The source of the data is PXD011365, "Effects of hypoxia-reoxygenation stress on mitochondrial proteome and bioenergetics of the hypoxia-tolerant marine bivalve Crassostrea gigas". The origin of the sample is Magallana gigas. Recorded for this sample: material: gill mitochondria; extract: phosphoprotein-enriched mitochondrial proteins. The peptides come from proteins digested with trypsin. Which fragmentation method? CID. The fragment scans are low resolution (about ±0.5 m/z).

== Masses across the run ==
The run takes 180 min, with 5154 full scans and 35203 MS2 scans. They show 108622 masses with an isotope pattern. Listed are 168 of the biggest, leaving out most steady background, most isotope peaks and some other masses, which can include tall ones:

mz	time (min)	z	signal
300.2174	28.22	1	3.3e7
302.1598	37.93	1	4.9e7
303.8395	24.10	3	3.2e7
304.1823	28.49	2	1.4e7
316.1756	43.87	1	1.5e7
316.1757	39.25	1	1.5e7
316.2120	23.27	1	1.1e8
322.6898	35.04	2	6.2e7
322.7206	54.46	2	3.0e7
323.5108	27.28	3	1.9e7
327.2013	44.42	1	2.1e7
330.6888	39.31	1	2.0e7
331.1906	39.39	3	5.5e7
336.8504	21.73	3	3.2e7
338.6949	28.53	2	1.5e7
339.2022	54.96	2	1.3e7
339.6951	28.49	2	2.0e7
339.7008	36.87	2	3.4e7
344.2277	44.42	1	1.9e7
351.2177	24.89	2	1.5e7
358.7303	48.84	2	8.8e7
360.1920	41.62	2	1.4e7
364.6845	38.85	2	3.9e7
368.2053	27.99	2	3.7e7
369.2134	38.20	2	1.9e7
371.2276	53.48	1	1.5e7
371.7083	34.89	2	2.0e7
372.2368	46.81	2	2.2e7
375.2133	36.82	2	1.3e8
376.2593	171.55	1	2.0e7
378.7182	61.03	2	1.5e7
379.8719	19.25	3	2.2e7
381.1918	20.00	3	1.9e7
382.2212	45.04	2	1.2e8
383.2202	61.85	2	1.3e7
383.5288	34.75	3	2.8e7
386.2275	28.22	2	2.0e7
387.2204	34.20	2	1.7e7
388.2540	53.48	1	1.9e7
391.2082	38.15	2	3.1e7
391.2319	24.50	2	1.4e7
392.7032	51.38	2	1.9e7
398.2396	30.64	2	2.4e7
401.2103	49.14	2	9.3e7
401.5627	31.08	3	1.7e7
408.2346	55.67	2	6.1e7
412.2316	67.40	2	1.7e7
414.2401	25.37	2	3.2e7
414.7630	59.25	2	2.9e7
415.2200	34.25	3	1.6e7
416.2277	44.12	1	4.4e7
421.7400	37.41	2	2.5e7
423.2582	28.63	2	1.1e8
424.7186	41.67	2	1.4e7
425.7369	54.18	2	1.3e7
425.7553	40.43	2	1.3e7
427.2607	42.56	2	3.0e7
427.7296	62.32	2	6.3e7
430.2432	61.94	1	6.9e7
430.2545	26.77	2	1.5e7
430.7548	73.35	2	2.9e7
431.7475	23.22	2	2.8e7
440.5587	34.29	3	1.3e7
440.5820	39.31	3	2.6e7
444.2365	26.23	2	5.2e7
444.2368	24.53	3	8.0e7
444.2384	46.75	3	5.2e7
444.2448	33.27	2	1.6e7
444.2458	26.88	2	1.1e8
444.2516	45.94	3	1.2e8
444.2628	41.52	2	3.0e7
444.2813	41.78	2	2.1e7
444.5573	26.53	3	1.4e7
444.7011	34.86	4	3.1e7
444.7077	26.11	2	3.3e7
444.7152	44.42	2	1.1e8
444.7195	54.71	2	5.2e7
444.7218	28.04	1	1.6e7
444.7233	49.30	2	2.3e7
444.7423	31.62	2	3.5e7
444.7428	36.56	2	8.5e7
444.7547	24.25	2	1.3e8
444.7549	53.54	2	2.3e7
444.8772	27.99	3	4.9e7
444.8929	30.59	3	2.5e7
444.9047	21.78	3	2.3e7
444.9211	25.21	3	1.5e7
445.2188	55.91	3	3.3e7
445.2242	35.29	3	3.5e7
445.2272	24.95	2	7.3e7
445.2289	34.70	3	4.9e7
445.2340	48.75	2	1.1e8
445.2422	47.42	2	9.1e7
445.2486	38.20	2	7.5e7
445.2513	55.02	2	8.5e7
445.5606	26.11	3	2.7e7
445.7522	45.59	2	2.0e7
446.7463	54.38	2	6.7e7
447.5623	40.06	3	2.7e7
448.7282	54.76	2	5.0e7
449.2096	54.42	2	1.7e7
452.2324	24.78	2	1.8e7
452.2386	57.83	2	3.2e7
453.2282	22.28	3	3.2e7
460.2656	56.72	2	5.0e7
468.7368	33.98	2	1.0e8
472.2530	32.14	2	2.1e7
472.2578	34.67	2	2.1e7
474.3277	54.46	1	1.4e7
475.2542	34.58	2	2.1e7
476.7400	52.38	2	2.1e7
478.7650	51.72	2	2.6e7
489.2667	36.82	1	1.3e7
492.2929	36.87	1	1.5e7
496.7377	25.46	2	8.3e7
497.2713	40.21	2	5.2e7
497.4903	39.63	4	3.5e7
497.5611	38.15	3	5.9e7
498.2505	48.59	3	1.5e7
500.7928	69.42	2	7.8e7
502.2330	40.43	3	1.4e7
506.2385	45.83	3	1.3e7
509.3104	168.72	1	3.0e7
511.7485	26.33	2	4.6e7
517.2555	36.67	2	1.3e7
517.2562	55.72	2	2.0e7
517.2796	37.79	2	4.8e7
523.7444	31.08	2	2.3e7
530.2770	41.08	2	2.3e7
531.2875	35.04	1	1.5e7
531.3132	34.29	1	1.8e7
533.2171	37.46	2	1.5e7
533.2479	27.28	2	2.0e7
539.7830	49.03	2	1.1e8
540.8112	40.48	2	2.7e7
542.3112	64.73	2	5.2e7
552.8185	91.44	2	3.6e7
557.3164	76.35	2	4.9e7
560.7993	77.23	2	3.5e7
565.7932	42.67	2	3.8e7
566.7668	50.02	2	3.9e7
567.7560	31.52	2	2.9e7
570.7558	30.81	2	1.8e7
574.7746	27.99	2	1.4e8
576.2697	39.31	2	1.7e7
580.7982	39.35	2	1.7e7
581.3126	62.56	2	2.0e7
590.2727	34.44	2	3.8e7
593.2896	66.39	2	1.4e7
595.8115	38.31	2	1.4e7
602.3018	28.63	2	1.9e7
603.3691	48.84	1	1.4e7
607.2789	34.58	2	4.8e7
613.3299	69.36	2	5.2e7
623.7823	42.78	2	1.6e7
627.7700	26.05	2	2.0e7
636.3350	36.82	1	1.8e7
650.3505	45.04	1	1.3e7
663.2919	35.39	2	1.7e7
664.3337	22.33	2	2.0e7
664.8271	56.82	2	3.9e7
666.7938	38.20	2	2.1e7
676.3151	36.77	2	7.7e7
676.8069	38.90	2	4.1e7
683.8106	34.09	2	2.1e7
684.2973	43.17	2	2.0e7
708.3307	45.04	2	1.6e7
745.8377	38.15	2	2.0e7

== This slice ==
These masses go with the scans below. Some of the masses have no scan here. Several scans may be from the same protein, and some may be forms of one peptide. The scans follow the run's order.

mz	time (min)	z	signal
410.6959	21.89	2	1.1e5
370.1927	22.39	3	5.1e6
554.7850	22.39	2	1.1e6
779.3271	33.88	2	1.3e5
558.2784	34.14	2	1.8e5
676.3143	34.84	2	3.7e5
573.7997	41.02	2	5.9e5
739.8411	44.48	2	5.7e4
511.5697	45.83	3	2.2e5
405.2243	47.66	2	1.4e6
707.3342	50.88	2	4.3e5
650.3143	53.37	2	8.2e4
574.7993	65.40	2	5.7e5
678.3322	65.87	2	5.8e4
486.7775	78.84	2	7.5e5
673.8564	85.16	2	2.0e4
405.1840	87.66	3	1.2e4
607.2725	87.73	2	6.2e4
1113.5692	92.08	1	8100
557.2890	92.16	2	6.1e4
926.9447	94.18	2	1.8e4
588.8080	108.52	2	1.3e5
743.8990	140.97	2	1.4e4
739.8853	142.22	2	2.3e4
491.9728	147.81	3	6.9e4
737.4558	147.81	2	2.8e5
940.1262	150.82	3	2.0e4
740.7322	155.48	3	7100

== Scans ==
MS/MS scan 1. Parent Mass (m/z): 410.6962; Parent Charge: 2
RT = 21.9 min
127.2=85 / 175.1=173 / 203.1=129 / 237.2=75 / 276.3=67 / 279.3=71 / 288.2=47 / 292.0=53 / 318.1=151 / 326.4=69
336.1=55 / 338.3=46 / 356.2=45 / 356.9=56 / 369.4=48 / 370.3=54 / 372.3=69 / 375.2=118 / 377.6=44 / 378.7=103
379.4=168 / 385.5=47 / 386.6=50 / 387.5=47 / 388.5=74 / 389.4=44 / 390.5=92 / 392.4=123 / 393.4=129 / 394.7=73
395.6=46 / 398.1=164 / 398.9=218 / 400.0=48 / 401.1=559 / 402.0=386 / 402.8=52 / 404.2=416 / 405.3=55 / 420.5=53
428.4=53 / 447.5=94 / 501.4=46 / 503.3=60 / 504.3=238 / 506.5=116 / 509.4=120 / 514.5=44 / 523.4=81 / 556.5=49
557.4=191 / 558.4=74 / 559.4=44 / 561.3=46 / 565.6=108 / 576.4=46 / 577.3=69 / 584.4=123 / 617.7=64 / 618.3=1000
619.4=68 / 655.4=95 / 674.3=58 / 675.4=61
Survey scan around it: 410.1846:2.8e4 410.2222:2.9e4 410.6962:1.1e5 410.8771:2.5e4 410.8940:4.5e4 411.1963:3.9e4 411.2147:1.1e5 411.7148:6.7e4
Match: AMDENLK 98%
From: Plasminogen receptor (KT) (A0A8W8L3S3, Magallana gigas)
Marked peaks: 175.1 is a2; 203.1 is b2; 318.1 is b3; 375.2 is y6^2; 503.3 is y4; 561.3 is b5; 618.3 is y5; 619.4 is y5 M+1; 674.3 is b6

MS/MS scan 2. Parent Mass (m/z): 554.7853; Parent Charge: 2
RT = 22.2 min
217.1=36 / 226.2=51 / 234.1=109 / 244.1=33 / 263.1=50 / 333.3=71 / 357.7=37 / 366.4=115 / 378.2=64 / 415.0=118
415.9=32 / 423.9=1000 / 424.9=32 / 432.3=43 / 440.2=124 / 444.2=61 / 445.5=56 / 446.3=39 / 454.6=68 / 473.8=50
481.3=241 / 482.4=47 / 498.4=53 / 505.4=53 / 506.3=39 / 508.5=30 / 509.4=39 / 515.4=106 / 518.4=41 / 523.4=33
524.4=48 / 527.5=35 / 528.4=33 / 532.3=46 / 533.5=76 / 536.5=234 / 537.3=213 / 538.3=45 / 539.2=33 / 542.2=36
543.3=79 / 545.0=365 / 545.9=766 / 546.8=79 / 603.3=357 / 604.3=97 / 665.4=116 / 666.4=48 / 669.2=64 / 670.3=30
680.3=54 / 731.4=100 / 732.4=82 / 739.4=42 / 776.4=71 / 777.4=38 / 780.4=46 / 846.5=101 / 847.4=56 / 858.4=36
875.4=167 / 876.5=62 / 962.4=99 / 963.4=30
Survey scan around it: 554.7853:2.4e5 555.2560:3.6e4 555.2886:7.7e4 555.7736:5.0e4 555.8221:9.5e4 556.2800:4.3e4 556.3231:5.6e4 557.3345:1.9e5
Match: FDDKGNVVSK 99%
From: Dihydrolipoamide acetyltransferase component of pyruvate dehydrogenase complex (A0A8W8IKB9, Magallana gigas)
Marked peaks: 217.1 is y2-NH3; 234.1 is y2; 263.1 is b2; 333.3 is y3; 366.4 is y7^2; 378.2 is b3; 423.9 is y8^2; 432.3 is y4; 481.3 is y9^2; 545.9 is precursor-H2O^2; 603.3 is y6; 604.3 is y6 M+1; 731.4 is y7; 776.4 is b7; 777.4 is b7 M+1; 846.5 is y8; 858.4 is b8-NH3; 875.4 is b8; 876.5 is b8 M+1; 962.4 is b9; 963.4 is b9 M+1

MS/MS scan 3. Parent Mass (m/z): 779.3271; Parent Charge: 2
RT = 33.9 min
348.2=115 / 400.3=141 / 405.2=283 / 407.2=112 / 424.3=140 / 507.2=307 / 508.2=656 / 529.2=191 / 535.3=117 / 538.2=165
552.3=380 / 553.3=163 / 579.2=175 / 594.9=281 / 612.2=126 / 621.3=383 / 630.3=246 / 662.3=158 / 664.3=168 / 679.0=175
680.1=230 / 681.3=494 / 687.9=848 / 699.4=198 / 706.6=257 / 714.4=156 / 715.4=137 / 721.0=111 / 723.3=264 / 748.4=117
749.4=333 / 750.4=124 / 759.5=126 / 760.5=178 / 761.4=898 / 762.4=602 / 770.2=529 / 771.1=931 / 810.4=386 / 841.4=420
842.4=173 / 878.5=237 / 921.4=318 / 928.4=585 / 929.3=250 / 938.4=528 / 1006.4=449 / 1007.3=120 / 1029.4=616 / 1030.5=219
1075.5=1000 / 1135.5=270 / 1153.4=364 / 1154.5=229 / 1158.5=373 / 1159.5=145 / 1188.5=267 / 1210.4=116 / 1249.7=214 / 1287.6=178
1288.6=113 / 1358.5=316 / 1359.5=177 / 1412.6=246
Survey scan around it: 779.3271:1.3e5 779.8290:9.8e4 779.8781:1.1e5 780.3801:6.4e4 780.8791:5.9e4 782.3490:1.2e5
Match: no peptide assigned

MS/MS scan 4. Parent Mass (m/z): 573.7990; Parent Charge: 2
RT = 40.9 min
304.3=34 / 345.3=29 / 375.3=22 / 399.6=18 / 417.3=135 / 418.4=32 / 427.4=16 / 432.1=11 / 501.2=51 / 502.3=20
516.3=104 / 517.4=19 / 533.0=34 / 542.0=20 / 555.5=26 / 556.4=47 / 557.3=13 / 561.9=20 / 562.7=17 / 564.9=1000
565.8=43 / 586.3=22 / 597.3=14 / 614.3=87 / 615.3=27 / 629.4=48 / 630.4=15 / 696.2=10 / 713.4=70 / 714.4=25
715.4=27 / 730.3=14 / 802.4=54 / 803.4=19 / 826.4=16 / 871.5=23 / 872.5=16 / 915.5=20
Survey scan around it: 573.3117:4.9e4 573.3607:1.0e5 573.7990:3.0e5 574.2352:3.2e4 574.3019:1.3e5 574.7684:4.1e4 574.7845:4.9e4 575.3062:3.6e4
Match: QM[+15.9949]NQIVLER 99%
From: Plasminogen receptor (KT) (A0A8W8L3S3, Magallana gigas)
Marked peaks: 304.3 is y2; 417.3 is y3; 418.4 is y3 M+1; 501.2 is b4-NH3; 502.3 is b4-NH3 M+1; 516.3 is y4; 517.4 is y4 M+1; 564.9 is precursor-H2O^2; 614.3 is b5-NH3; 615.3 is b5-NH3 M+1; 629.4 is y5; 630.4 is y5 M+1; 713.4 is b6-NH3; 714.4 is b6-NH3 M+1; 871.5 is y7; 872.5 is y7 M+1

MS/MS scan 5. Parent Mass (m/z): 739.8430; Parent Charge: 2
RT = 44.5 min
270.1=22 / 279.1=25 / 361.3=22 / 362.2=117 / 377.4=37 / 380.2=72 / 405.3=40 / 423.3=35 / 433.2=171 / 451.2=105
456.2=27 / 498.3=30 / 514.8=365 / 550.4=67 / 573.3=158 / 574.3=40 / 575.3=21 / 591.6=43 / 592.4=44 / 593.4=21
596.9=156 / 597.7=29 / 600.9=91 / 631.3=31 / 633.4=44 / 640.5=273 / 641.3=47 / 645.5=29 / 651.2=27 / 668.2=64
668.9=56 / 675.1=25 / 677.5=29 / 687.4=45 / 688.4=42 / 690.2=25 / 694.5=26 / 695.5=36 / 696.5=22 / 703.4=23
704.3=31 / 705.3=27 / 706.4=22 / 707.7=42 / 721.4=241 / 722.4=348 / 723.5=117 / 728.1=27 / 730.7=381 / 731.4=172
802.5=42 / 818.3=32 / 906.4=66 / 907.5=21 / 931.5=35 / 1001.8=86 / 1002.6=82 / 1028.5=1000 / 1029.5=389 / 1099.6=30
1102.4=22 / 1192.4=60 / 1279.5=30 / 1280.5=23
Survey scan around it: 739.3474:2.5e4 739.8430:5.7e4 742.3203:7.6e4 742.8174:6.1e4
Match: YDTAPENDPVTTR 99%
From: Laccase-2 (CGI_10014276, K1Q1L0, Magallana gigas)
Marked peaks: 279.1 is b2; 362.2 is b3-H2O; 377.4 is y3; 380.2 is b3; 423.3 is a4; 433.2 is b4-H2O; 451.2 is b4; 514.8 is y9^2; 550.4 is y10^2; 573.3 is y5; 574.3 is y5 M+1; 600.9 is y11^2; 677.5 is b6; 730.7 is precursor-H2O^2; 802.5 is y7; 906.4 is b8; 907.5 is b8 M+1; 931.5 is y8; 1028.5 is y9; 1029.5 is y9 M+1; 1099.6 is y10; 1102.4 is b10

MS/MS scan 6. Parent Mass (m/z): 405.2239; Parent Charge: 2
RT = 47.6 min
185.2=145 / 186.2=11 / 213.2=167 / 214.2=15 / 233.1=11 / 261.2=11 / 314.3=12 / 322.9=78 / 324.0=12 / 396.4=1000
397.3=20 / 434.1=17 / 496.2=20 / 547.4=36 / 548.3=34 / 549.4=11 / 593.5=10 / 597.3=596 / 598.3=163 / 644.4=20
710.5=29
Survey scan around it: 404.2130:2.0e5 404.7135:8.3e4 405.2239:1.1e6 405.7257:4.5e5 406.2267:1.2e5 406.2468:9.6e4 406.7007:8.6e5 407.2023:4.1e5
Match: VLTDFSK 60%
From: Protein-serine/threonine kinase (CGI_10016563, K1RCH3, Magallana gigas), if the peptide is right
Marked peaks: 185.2 is a2; 213.2 is b2; 396.4 is precursor-H2O^2; 597.3 is y5; 598.3 is y5 M+1; 710.5 is y6

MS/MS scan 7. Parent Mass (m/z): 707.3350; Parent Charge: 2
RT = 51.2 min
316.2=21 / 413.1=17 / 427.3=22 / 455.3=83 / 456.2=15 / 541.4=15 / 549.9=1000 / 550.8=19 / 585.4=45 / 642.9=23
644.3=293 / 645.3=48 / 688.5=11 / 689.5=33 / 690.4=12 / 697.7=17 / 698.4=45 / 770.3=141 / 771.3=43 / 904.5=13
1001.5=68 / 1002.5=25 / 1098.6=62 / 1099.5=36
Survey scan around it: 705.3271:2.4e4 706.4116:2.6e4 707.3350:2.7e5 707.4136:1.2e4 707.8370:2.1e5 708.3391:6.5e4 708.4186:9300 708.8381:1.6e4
Match: [+42.0106]-SDAPPPYPGNQTK 99%
From: LITAF domain-containing protein (A0A8W8P3P5, Magallana gigas)
Marked peaks: 316.2 is b3; 413.1 is b4; 549.9 is y10^2; 585.4 is y11^2; 642.9 is y12^2; 644.3 is y6; 645.3 is y6 M+1; 698.4 is precursor-H2O^2; 770.3 is b7; 771.3 is b7 M+1; 904.5 is y8; 1001.5 is y9; 1002.5 is y9 M+1; 1098.6 is y10; 1099.5 is y10 M+1

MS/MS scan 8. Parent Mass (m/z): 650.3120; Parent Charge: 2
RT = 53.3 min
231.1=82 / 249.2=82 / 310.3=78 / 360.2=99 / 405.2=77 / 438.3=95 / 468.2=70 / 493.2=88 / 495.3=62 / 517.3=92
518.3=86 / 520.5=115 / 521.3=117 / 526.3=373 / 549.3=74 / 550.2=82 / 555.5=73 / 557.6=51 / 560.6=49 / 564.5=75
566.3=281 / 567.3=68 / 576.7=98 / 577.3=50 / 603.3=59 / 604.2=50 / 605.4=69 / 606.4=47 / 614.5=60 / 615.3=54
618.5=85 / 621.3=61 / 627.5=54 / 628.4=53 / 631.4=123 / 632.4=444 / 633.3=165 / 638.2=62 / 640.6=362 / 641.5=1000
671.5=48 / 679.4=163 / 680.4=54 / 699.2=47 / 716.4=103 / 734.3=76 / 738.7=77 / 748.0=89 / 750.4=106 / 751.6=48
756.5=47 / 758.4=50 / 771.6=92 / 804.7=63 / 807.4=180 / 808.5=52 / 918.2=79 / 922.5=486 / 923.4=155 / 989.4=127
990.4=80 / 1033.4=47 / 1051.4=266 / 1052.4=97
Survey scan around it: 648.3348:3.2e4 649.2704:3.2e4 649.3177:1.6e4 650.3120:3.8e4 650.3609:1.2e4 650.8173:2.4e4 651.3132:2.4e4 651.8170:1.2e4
Match: FTEN[+0.9840]GAIQQYK 99%
From: FAS-associated factor 1 (A0A8W8LCC6, Magallana gigas)
Marked peaks: 231.1 is b2-H2O; 249.2 is b2; 310.3 is y2; 360.2 is b3-H2O; 438.3 is y3; 493.2 is b4; 517.3 is y9-H2O^2; 526.3 is y9^2; 549.3 is y4-NH3; 550.2 is b5; 566.3 is y4; 567.3 is y4 M+1; 603.3 is b6-H2O; 621.3 is b6; 641.5 is precursor-H2O^2; 679.4 is y5; 680.4 is y5 M+1; 716.4 is b7-H2O; 734.3 is b7; 750.4 is y6; 751.6 is y6 M+1; 807.4 is y7; 808.5 is y7 M+1; 922.5 is y8; 923.4 is y8 M+1; 1033.4 is y9-H2O; 1051.4 is y9; 1052.4 is y9 M+1

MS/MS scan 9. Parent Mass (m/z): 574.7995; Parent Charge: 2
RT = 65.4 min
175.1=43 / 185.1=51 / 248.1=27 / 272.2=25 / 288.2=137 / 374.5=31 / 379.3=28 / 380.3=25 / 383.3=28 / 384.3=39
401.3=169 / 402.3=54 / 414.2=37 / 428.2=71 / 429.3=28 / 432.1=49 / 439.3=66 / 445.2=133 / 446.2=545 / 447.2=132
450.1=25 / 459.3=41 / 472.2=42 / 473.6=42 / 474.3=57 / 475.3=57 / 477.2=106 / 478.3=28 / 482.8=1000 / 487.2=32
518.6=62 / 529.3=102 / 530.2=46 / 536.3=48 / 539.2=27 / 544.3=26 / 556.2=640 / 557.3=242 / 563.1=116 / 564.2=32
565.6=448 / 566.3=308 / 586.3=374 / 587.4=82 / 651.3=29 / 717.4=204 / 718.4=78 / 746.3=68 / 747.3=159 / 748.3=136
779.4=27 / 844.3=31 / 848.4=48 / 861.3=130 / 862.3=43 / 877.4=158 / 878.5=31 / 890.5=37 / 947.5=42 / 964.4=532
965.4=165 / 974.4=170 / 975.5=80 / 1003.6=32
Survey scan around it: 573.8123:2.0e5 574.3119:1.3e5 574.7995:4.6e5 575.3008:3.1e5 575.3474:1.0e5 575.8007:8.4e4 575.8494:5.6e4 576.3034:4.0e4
Match: AISC[+57.0215]MGQIIR 99%
From: Cullin-associated NEDD8-dissociated protein 1 (CGI_10008933, K1PK85, Magallana gigas)
Marked peaks: 175.1 is y1; 185.1 is b2; 272.2 is b3; 288.2 is y2; 383.3 is y3-H2O; 384.3 is y3-NH3; 401.3 is y3; 402.3 is y3 M+1; 414.2 is b4-H2O; 432.1 is b4; 439.3 is y7^2; 482.8 is y8^2; 529.3 is y4; 530.2 is y4 M+1; 539.2 is y9^2; 563.1 is b5; 564.2 is b5 M+1; 565.6 is precursor-H2O^2; 586.3 is y5; 587.4 is y5 M+1; 717.4 is y6; 718.4 is y6 M+1; 748.3 is b7; 844.3 is b8-NH3; 861.3 is b8; 862.3 is b8 M+1; 877.4 is y7; 878.5 is y7 M+1; 947.5 is y8-NH3; 964.4 is y8; 965.4 is y8 M+1; 974.4 is b9; 975.5 is b9 M+1

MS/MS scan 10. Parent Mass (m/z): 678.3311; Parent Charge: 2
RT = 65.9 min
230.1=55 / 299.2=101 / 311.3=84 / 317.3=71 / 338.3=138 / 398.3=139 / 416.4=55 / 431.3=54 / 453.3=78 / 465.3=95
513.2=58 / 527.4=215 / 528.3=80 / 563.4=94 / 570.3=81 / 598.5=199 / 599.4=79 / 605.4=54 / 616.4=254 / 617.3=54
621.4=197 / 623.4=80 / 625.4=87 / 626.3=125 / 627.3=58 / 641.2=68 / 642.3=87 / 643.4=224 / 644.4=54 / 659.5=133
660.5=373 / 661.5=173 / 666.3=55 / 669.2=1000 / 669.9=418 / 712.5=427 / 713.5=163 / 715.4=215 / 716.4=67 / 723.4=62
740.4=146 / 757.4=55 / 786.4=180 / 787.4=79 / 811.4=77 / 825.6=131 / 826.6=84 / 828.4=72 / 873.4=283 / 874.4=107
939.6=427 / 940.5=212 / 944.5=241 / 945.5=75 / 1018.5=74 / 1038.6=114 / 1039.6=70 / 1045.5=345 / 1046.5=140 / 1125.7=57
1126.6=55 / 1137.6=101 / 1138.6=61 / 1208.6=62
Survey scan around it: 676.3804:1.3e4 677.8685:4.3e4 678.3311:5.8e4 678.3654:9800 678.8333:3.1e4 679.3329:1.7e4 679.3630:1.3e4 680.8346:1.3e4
Match: NPVTASAVYDYR 99%
From: Large ribosomal subunit protein uL10m (A0A8W8IQ18, Magallana gigas)
Marked peaks: 311.3 is b3; 338.3 is y2; 453.3 is y3; 465.3 is b5-H2O; 570.3 is b6; 616.4 is y4; 617.3 is y4 M+1; 621.4 is y11^2; 623.4 is b7-H2O; 641.2 is b7; 669.2 is precursor-H2O^2; 715.4 is y5; 716.4 is y5 M+1; 723.4 is b8-NH3; 740.4 is b8; 786.4 is y6; 787.4 is y6 M+1; 873.4 is y7; 874.4 is y7 M+1; 944.5 is y8; 945.5 is y8 M+1; 1018.5 is b10; 1045.5 is y9; 1046.5 is y9 M+1

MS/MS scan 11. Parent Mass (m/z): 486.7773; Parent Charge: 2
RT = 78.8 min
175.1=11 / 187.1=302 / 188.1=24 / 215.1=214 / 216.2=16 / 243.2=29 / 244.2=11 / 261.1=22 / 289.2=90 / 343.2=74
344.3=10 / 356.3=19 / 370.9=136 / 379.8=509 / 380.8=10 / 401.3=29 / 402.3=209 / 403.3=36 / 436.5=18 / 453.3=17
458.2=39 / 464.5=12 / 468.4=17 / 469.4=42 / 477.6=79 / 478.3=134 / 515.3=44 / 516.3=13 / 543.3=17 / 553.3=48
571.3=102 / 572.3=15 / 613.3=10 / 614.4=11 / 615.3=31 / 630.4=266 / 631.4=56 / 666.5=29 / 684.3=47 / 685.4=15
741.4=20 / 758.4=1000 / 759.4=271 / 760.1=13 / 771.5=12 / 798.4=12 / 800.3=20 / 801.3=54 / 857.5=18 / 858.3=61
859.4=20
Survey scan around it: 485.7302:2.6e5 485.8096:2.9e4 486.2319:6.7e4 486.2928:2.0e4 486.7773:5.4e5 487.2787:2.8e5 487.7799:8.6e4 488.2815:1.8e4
Match: TIQDILNR 99%
From: Protein-serine/threonine kinase (CGI_10016563, K1RCH3, Magallana gigas)
Marked peaks: 187.1 is a2; 215.1 is b2; 289.2 is y2; 343.2 is b3; 370.9 is y6-H2O^2; 379.8 is y6^2; 402.3 is y3; 403.3 is y3 M+1; 458.2 is b4; 515.3 is y4; 516.3 is y4 M+1; 553.3 is b5-H2O; 571.3 is b5; 572.3 is b5 M+1; 630.4 is y5; 631.4 is y5 M+1; 666.5 is b6-H2O; 684.3 is b6; 685.4 is b6 M+1; 758.4 is y6; 759.4 is y6 M+1

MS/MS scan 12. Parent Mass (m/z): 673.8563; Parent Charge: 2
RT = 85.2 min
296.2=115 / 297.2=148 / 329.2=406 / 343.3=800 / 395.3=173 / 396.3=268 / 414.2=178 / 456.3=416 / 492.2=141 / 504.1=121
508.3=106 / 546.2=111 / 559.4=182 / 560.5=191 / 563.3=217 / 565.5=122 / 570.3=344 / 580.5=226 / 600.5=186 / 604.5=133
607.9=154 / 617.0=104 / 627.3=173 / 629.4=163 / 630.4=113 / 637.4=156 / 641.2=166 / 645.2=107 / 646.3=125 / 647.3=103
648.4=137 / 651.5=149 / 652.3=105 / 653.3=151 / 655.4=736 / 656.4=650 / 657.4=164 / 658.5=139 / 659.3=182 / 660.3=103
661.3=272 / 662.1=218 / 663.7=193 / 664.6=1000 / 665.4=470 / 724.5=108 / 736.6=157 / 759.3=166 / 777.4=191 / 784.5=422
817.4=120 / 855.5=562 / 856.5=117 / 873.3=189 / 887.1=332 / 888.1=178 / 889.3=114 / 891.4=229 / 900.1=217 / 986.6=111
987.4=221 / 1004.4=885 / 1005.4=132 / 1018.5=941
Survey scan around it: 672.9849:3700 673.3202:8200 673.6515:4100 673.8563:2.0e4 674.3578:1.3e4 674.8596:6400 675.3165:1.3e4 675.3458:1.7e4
Match: NDVYALTNLPAR 99%
From: FAS-associated factor 1 (A0A8W8LCC6, Magallana gigas)
Marked peaks: 329.2 is b3; 343.3 is y3; 456.3 is y4; 492.2 is b4; 546.2 is b5-NH3; 559.4 is y10^2; 563.3 is b5; 570.3 is y5; 617.0 is y11^2; 653.3 is y6-H2O; 659.3 is b6-NH3; 660.3 is b6-NH3 M+1; 664.6 is precursor-H2O^2; 759.3 is b7-H2O; 777.4 is b7; 784.5 is y7; 855.5 is y8; 856.5 is y8 M+1; 891.4 is b8; 986.6 is b9-H2O; 987.4 is b9-NH3; 1004.4 is b9; 1005.4 is b9 M+1; 1018.5 is y9

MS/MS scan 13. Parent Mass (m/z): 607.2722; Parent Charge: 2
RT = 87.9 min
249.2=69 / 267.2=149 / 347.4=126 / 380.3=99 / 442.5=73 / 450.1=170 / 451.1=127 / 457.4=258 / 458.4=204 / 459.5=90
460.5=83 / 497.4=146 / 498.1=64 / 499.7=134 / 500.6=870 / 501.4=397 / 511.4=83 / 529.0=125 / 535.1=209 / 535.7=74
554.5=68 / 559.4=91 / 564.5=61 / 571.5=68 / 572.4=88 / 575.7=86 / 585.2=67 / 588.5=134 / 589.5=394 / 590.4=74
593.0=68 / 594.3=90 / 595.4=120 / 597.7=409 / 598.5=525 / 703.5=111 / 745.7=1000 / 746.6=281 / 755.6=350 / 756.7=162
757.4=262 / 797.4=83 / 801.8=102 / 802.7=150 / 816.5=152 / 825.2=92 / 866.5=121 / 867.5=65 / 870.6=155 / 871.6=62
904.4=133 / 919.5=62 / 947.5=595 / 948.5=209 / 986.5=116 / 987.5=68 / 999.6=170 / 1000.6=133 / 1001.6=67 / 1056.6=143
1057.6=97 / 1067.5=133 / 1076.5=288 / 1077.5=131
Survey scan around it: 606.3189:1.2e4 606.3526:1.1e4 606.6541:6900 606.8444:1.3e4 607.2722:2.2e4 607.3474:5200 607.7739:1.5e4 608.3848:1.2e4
Match: HEMLMDFYK 99%
From: Cullin-associated NEDD8-dissociated protein 1 (CGI_10008933, K1PK85, Magallana gigas)
Marked peaks: 249.2 is b2-H2O; 267.2 is b2; 380.3 is b3-H2O; 457.4 is y3; 511.4 is b4; 554.5 is y4-H2O; 572.4 is y4; 598.5 is precursor-H2O^2; 703.5 is y5; 757.4 is b6; 816.5 is y6; 904.4 is b7; 947.5 is y7; 948.5 is y7 M+1; 1067.5 is b8; 1076.5 is y8; 1077.5 is y8 M+1

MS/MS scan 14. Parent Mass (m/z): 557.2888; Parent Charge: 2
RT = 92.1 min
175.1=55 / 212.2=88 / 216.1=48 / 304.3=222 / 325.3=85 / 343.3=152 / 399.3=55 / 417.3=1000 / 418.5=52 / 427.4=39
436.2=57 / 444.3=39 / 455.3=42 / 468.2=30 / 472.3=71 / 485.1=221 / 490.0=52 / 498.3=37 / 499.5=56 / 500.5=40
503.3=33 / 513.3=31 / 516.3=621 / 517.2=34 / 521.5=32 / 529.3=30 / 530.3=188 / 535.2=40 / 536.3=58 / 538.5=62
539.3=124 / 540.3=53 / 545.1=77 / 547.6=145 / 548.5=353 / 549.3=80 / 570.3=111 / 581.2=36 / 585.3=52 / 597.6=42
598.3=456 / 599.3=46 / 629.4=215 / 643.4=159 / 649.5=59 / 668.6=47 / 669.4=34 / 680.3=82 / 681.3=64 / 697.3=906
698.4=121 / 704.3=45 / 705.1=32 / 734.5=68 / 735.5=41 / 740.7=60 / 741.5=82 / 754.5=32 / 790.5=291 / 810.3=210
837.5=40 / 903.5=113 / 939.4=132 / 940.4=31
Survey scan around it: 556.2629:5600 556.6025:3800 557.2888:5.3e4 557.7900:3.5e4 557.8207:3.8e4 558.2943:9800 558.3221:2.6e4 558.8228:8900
Compared with scan 4, the neutral mass is about 33.02 Da lighter. Recurring here: scan 4's y2, y3, y4 and y5.
Match: [-17.0265]-QMNQIVLER 99%
From: Plasminogen receptor (KT) (A0A8W8L3S3, Magallana gigas)
Marked peaks: 175.1 is y1; 304.3 is y2; 417.3 is y3; 418.5 is y3 M+1; 436.2 is y7^2; 468.2 is b4-NH3; 485.1 is b4; 498.3 is y4-H2O; 516.3 is y4; 517.2 is y4 M+1; 548.5 is precursor-H2O^2; 570.3 is a5; 581.2 is b5-NH3; 598.3 is b5; 599.3 is b5 M+1; 629.4 is y5; 680.3 is b6-NH3; 697.3 is b6; 698.4 is b6 M+1; 810.3 is b7; 939.4 is b8; 940.4 is b8 M+1

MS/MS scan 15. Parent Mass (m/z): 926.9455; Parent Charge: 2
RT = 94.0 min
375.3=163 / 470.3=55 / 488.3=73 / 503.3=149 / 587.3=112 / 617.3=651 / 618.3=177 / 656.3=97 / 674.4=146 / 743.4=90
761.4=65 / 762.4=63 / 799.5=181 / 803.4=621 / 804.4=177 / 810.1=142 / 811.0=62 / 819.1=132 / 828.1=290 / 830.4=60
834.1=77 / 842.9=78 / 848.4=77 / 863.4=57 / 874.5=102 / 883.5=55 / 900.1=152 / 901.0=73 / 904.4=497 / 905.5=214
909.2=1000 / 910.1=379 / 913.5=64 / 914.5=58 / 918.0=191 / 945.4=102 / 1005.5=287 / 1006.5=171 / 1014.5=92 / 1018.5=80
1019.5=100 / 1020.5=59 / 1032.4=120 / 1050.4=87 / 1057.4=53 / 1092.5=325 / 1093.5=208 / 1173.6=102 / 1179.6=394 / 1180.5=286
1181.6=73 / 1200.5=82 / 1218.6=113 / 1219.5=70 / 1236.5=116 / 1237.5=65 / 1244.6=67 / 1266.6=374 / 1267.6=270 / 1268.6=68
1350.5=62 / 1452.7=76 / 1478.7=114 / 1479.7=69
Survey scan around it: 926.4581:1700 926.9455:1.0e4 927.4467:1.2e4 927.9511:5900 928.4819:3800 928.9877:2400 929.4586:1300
Match: VVSDWSSSTTWNQSIR 99%
From: Protein-serine/threonine kinase (CGI_10016563, K1RCH3, Magallana gigas)
Marked peaks: 375.3 is y3; 503.3 is y4; 587.3 is b5; 617.3 is y5; 618.3 is y5 M+1; 656.3 is b6-H2O; 674.4 is b6; 743.4 is b7-H2O; 761.4 is b7; 803.4 is y6; 804.4 is y6 M+1; 819.1 is y14-H2O^2; 828.1 is y14^2; 830.4 is b8-H2O; 848.4 is b8; 904.4 is y7; 905.5 is y7 M+1; 918.0 is precursor-H2O^2; 1005.5 is y8; 1006.5 is y8 M+1; 1032.4 is b10-H2O; 1050.4 is b10; 1092.5 is y9; 1093.5 is y9 M+1; 1179.6 is y10; 1180.5 is y10 M+1; 1218.6 is b11-H2O; 1236.5 is b11; 1237.5 is b11 M+1; 1266.6 is y11; 1267.6 is y11 M+1; 1350.5 is b12; 1452.7 is y12; 1478.7 is b13; 1479.7 is b13 M+1

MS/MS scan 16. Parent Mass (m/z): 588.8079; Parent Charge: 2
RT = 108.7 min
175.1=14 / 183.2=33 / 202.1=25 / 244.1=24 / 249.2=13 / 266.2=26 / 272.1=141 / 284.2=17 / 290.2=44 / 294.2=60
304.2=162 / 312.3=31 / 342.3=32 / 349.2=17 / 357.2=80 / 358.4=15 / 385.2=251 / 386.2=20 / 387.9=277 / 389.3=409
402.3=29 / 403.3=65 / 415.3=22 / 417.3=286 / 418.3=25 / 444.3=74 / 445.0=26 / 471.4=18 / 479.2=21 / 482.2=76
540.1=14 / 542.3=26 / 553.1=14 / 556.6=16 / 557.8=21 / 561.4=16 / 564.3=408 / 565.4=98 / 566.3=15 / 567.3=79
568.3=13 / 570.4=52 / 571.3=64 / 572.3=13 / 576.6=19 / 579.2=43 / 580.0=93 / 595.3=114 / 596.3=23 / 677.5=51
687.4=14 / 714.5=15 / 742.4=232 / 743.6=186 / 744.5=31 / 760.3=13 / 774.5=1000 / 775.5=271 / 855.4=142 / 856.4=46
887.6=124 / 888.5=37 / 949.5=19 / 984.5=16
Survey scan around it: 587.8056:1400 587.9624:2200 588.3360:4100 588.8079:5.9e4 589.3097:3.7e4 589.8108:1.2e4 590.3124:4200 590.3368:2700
Match: EC[+57.0215]LPIFLER 99%
From: Cullin-associated NEDD8-dissociated protein 1 (CGI_10008933, K1PK85, Magallana gigas)
Marked peaks: 272.1 is b2-H2O; 290.2 is b2; 304.2 is y2; 385.2 is b3-H2O; 387.9 is y6^2; 403.3 is b3; 417.3 is y3; 418.3 is y3 M+1; 444.3 is y7^2; 482.2 is b4-H2O; 564.3 is y4; 565.4 is y4 M+1; 580.0 is precursor-H2O^2; 595.3 is b5-H2O; 596.3 is b5-H2O M+1; 677.5 is y5; 742.4 is b6-H2O; 774.5 is y6; 775.5 is y6 M+1; 855.4 is b7-H2O; 856.4 is b7-H2O M+1; 887.6 is y7; 888.5 is y7 M+1; 984.5 is b8-H2O

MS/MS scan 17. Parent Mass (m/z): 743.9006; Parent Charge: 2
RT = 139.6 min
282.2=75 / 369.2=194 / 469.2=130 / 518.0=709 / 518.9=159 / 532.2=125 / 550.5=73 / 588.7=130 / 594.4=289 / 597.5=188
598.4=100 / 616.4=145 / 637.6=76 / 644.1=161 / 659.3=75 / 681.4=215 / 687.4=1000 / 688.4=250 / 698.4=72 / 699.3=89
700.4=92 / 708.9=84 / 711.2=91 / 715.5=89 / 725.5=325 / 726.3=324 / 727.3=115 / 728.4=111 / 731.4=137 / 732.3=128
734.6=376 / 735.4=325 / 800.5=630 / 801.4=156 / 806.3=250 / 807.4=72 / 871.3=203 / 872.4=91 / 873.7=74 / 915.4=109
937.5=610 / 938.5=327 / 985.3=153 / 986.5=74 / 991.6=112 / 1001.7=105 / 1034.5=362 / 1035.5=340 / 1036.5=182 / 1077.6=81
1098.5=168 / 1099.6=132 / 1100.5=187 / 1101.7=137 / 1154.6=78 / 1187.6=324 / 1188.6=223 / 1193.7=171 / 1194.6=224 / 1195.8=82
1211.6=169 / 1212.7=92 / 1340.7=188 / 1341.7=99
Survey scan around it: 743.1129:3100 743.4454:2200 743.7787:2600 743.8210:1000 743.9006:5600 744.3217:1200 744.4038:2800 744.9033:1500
Match: [+42.0106]-ASVSYHIANLLEK 99%
From: Cullin-associated NEDD8-dissociated protein 1 (CGI_10008933, K1PK85, Magallana gigas)
Marked peaks: 282.2 is b3-H2O; 369.2 is b4-H2O; 469.2 is y8^2; 532.2 is b5-H2O; 594.4 is y10^2; 616.4 is y5; 644.1 is y11^2; 659.3 is a6; 687.4 is y6; 688.4 is y6 M+1; 734.6 is precursor-H2O^2; 800.5 is y7; 801.4 is y7 M+1; 871.3 is b8; 872.4 is b8 M+1; 937.5 is y8; 938.5 is y8 M+1; 985.3 is b9; 986.5 is b9 M+1; 1098.5 is b10; 1099.6 is b10 M+1; 1100.5 is y9; 1101.7 is y9 M+1; 1187.6 is y10; 1188.6 is y10 M+1; 1193.7 is b11-H2O; 1194.6 is b11-NH3; 1195.8 is b11-NH3 M+1; 1211.6 is b11; 1212.7 is b11 M+1; 1340.7 is b12; 1341.7 is b12 M+1

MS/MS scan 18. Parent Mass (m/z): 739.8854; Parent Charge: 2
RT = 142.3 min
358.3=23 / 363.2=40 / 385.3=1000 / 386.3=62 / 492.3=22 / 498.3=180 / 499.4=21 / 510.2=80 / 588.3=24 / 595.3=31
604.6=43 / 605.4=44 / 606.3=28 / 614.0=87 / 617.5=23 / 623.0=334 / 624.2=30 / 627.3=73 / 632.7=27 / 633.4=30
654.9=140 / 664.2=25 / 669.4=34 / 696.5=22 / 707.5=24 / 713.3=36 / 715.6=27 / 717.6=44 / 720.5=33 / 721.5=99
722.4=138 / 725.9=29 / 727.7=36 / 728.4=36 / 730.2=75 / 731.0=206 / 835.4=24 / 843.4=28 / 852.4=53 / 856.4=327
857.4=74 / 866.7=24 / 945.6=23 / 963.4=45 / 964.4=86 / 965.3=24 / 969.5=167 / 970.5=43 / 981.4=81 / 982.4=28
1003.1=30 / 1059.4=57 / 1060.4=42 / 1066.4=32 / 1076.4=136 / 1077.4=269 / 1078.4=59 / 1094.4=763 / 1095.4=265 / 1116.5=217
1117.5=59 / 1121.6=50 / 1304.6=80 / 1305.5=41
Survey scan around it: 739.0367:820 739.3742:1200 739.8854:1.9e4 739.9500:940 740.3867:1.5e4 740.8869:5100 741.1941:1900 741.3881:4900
Match: SFQFLNDEIPIR 99%
From: Protein-serine/threonine kinase (CGI_10016563, K1RCH3, Magallana gigas)
Marked peaks: 363.2 is b3; 385.3 is y3; 386.3 is y3 M+1; 492.3 is b4-H2O; 498.3 is y4; 499.4 is y4 M+1; 510.2 is b4; 595.3 is a5; 605.4 is b5-H2O; 614.0 is y10-H2O^2; 623.0 is y10^2; 627.3 is y5; 696.5 is y11^2; 731.0 is precursor-H2O^2; 835.4 is b7-NH3; 852.4 is b7; 856.4 is y7; 857.4 is y7 M+1; 963.4 is b8-H2O; 964.4 is b8-NH3; 965.3 is b8-NH3 M+1; 969.5 is y8; 970.5 is y8 M+1; 981.4 is b8; 982.4 is b8 M+1; 1076.4 is b9-H2O; 1077.4 is b9-NH3; 1078.4 is b9-NH3 M+1; 1094.4 is b9; 1095.4 is b9 M+1; 1116.5 is y9; 1117.5 is y9 M+1; 1304.6 is b11; 1305.5 is b11 M+1

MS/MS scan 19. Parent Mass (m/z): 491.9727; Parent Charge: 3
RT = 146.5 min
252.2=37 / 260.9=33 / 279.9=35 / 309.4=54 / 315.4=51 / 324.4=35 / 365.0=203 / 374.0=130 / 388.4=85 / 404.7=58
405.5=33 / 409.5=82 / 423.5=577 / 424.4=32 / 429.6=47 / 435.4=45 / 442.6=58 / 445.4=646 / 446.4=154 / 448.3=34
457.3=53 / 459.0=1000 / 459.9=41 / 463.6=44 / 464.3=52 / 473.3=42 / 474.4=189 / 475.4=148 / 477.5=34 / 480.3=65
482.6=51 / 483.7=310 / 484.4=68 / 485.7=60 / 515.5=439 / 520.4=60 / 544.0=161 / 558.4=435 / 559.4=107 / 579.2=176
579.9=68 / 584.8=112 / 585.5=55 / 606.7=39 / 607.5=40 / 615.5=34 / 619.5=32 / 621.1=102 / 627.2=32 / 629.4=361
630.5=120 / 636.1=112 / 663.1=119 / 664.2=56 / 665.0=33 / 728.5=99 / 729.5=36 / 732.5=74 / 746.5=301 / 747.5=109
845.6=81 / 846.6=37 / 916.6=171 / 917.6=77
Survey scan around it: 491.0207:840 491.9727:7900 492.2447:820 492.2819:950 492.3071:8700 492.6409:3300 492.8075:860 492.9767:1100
Match: PVILPPEVAIGALGK 99%
From: Dihydrolipoamide acetyltransferase component of pyruvate dehydrogenase complex (A0A8W8IKB9, Magallana gigas)
Marked peaks: 315.4 is y7^2; 365.0 is y8^2 or b7-H2O^2; 374.0 is b7^2; 388.4 is y4; 423.5 is b8^2; 445.4 is y5; 446.4 is y5 M+1; 459.0 is b9^2; 515.5 is b10^2; 520.4 is b5; 544.0 is b11^2; 558.4 is y6; 559.4 is y6 M+1; 629.4 is y7; 630.5 is y7 M+1; 636.1 is b13^2; 728.5 is y8; 729.5 is y8 M+1; 746.5 is b7; 747.5 is b7 M+1; 845.6 is b8; 846.6 is b8 M+1; 916.6 is b9; 917.6 is b9 M+1

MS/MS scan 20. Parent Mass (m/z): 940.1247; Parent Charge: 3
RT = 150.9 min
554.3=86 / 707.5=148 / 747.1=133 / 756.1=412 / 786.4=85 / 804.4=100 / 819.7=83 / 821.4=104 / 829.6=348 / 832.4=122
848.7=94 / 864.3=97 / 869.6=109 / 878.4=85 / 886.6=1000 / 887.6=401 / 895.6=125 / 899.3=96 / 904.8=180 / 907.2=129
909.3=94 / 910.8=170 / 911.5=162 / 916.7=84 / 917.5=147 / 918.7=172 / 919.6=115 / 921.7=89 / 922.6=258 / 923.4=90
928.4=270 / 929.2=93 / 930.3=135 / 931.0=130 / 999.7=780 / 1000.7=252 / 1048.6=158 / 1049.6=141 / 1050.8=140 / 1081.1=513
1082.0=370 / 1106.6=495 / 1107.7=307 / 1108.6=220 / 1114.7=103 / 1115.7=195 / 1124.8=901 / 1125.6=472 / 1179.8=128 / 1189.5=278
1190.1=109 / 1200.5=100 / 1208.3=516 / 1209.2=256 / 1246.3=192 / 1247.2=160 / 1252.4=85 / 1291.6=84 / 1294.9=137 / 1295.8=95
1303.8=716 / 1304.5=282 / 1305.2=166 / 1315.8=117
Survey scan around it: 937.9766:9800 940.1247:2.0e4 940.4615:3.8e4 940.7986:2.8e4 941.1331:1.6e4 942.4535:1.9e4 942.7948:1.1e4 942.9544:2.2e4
Match: VLDNESYLLNM[+15.9949]PHGLPSFETIEAGR 99%
From: Plasminogen receptor (KT) (A0A8W8L3S3, Magallana gigas)
Marked peaks: 707.5 is y13^2; 756.1 is y14^2; 821.4 is b7; 829.6 is y15^2; 886.6 is y16^2; 922.6 is y8; 923.4 is y8 M+1; 999.7 is y18^2; 1081.1 is y19^2; 1106.6 is y10; 1107.7 is y10 M+1; 1124.8 is y20^2; 1189.5 is y21^2; 1246.3 is y22^2; 1291.6 is b11-NH3; 1303.8 is y23^2

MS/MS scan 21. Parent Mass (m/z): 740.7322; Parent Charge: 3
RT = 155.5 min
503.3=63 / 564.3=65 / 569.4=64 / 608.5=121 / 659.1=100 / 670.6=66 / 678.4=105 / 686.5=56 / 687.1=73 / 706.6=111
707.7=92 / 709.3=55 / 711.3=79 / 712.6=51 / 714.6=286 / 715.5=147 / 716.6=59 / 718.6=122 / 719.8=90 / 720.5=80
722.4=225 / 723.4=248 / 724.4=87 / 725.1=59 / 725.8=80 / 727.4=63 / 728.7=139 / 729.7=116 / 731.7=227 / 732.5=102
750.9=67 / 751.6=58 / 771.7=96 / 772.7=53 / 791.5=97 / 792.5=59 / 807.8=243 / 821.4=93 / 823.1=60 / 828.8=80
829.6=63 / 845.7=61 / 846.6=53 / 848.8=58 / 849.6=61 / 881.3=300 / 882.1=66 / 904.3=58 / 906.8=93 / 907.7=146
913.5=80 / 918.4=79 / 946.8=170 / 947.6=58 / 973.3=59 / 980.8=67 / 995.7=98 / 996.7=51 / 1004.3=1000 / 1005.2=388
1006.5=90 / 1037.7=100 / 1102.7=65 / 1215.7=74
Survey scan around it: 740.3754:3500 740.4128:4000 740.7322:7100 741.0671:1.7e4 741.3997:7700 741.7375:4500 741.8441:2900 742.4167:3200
Match: NVDMFLERPITIINGVFNK 99%
From: Cytochrome P450 2C3 (CGI_10028309, K1Q661, Magallana gigas)
Marked peaks: 564.3 is y5; 608.5 is y11^2 or b10^2; 659.1 is b11^2; 678.4 is y6; 686.5 is y12^2; 750.9 is y13^2; 771.7 is b13^2; 791.5 is y7; 792.5 is y7 M+1; 807.8 is y14^2; 821.4 is a7; 881.3 is y15^2; 904.3 is y8; 906.8 is b16^2; 946.8 is y16^2; 1004.3 is y17^2; 1037.7 is b18^2; 1102.7 is b9

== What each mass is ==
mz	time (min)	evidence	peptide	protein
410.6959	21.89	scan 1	AMDENLK	Plasminogen receptor (KT) (A0A8W8L3S3)
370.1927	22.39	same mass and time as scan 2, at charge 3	FDDKGNVVSK	Dihydrolipoamide acetyltransferase component of pyruvate dehydrogenase complex (A0A8W8IKB9)
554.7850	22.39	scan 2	FDDKGNVVSK	Dihydrolipoamide acetyltransferase component of pyruvate dehydrogenase complex (A0A8W8IKB9)
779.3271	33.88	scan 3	unknown	-
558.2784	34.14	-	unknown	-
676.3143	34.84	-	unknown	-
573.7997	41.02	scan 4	QM[+15.9949]NQIVLER	Plasminogen receptor (KT) (A0A8W8L3S3)
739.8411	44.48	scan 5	YDTAPENDPVTTR	Laccase-2 (K1Q1L0)
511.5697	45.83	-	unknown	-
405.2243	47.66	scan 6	VLTDFSK (uncertain)	Protein-serine/threonine kinase (K1RCH3), if the peptide is right
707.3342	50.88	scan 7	[+42.0106]-SDAPPPYPGNQTK	LITAF domain-containing protein (A0A8W8P3P5)
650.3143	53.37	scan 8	FTEN[+0.9840]GAIQQYK	FAS-associated factor 1 (A0A8W8LCC6)
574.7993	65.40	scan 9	AISC[+57.0215]MGQIIR	Cullin-associated NEDD8-dissociated protein 1 (K1PK85)
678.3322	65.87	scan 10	NPVTASAVYDYR	Large ribosomal subunit protein uL10m (A0A8W8IQ18)
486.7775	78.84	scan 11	TIQDILNR	Protein-serine/threonine kinase (K1RCH3)
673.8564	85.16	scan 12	NDVYALTNLPAR	FAS-associated factor 1 (A0A8W8LCC6)
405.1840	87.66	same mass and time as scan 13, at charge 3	HEMLMDFYK	Cullin-associated NEDD8-dissociated protein 1 (K1PK85)
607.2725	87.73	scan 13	HEMLMDFYK	Cullin-associated NEDD8-dissociated protein 1 (K1PK85)
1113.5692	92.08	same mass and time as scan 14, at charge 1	[-17.0265]-QMNQIVLER	Plasminogen receptor (KT) (A0A8W8L3S3)
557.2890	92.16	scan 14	[-17.0265]-QMNQIVLER	Plasminogen receptor (KT) (A0A8W8L3S3)
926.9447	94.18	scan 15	VVSDWSSSTTWNQSIR	Protein-serine/threonine kinase (K1RCH3)
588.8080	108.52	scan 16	EC[+57.0215]LPIFLER	Cullin-associated NEDD8-dissociated protein 1 (K1PK85)
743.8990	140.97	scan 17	[+42.0106]-ASVSYHIANLLEK	Cullin-associated NEDD8-dissociated protein 1 (K1PK85)
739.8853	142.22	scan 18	SFQFLNDEIPIR	Protein-serine/threonine kinase (K1RCH3)
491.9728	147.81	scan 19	PVILPPEVAIGALGK	Dihydrolipoamide acetyltransferase component of pyruvate dehydrogenase complex (A0A8W8IKB9)
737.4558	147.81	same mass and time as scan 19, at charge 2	PVILPPEVAIGALGK	Dihydrolipoamide acetyltransferase component of pyruvate dehydrogenase complex (A0A8W8IKB9)
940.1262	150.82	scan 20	VLDNESYLLNM[+15.9949]PHGLPSFETIEAGR	Plasminogen receptor (KT) (A0A8W8L3S3)
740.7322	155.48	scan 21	NVDMFLERPITIINGVFNK	Cytochrome P450 2C3 (K1Q661)

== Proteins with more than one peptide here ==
- Scans 1, 4, 14 and 20: 3 peptides of Plasminogen receptor (KT) (A0A8W8L3S3, Magallana gigas). These scans cover residues 59-65, 73-81 and 166-190 of its 207 residues.
- Scans 2 and 19: 2 peptides of Dihydrolipoamide acetyltransferase component of pyruvate dehydrogenase complex (A0A8W8IKB9, Magallana gigas). These scans cover residues 418-432 and 439-448 of its 489 residues.
- Scans 8 and 12: 2 peptides of FAS-associated factor 1 (A0A8W8LCC6, Magallana gigas). These scans cover residues 229-239 and 253-264 of its 681 residues.
- Scans 9, 13, 16 and 17: 4 peptides of Cullin-associated NEDD8-dissociated protein 1 (CGI_10008933, K1PK85, Magallana gigas). These scans cover residues 2-14, 360-368, 582-591 and 603-611 of its 1235 residues.
- Scans 11, 15 and 18: 3 peptides of Protein-serine/threonine kinase (CGI_10016563, K1RCH3, Magallana gigas). These scans cover residues 49-60, 115-122 and 401-416 of its 438 residues. Scan 6 may belong here too.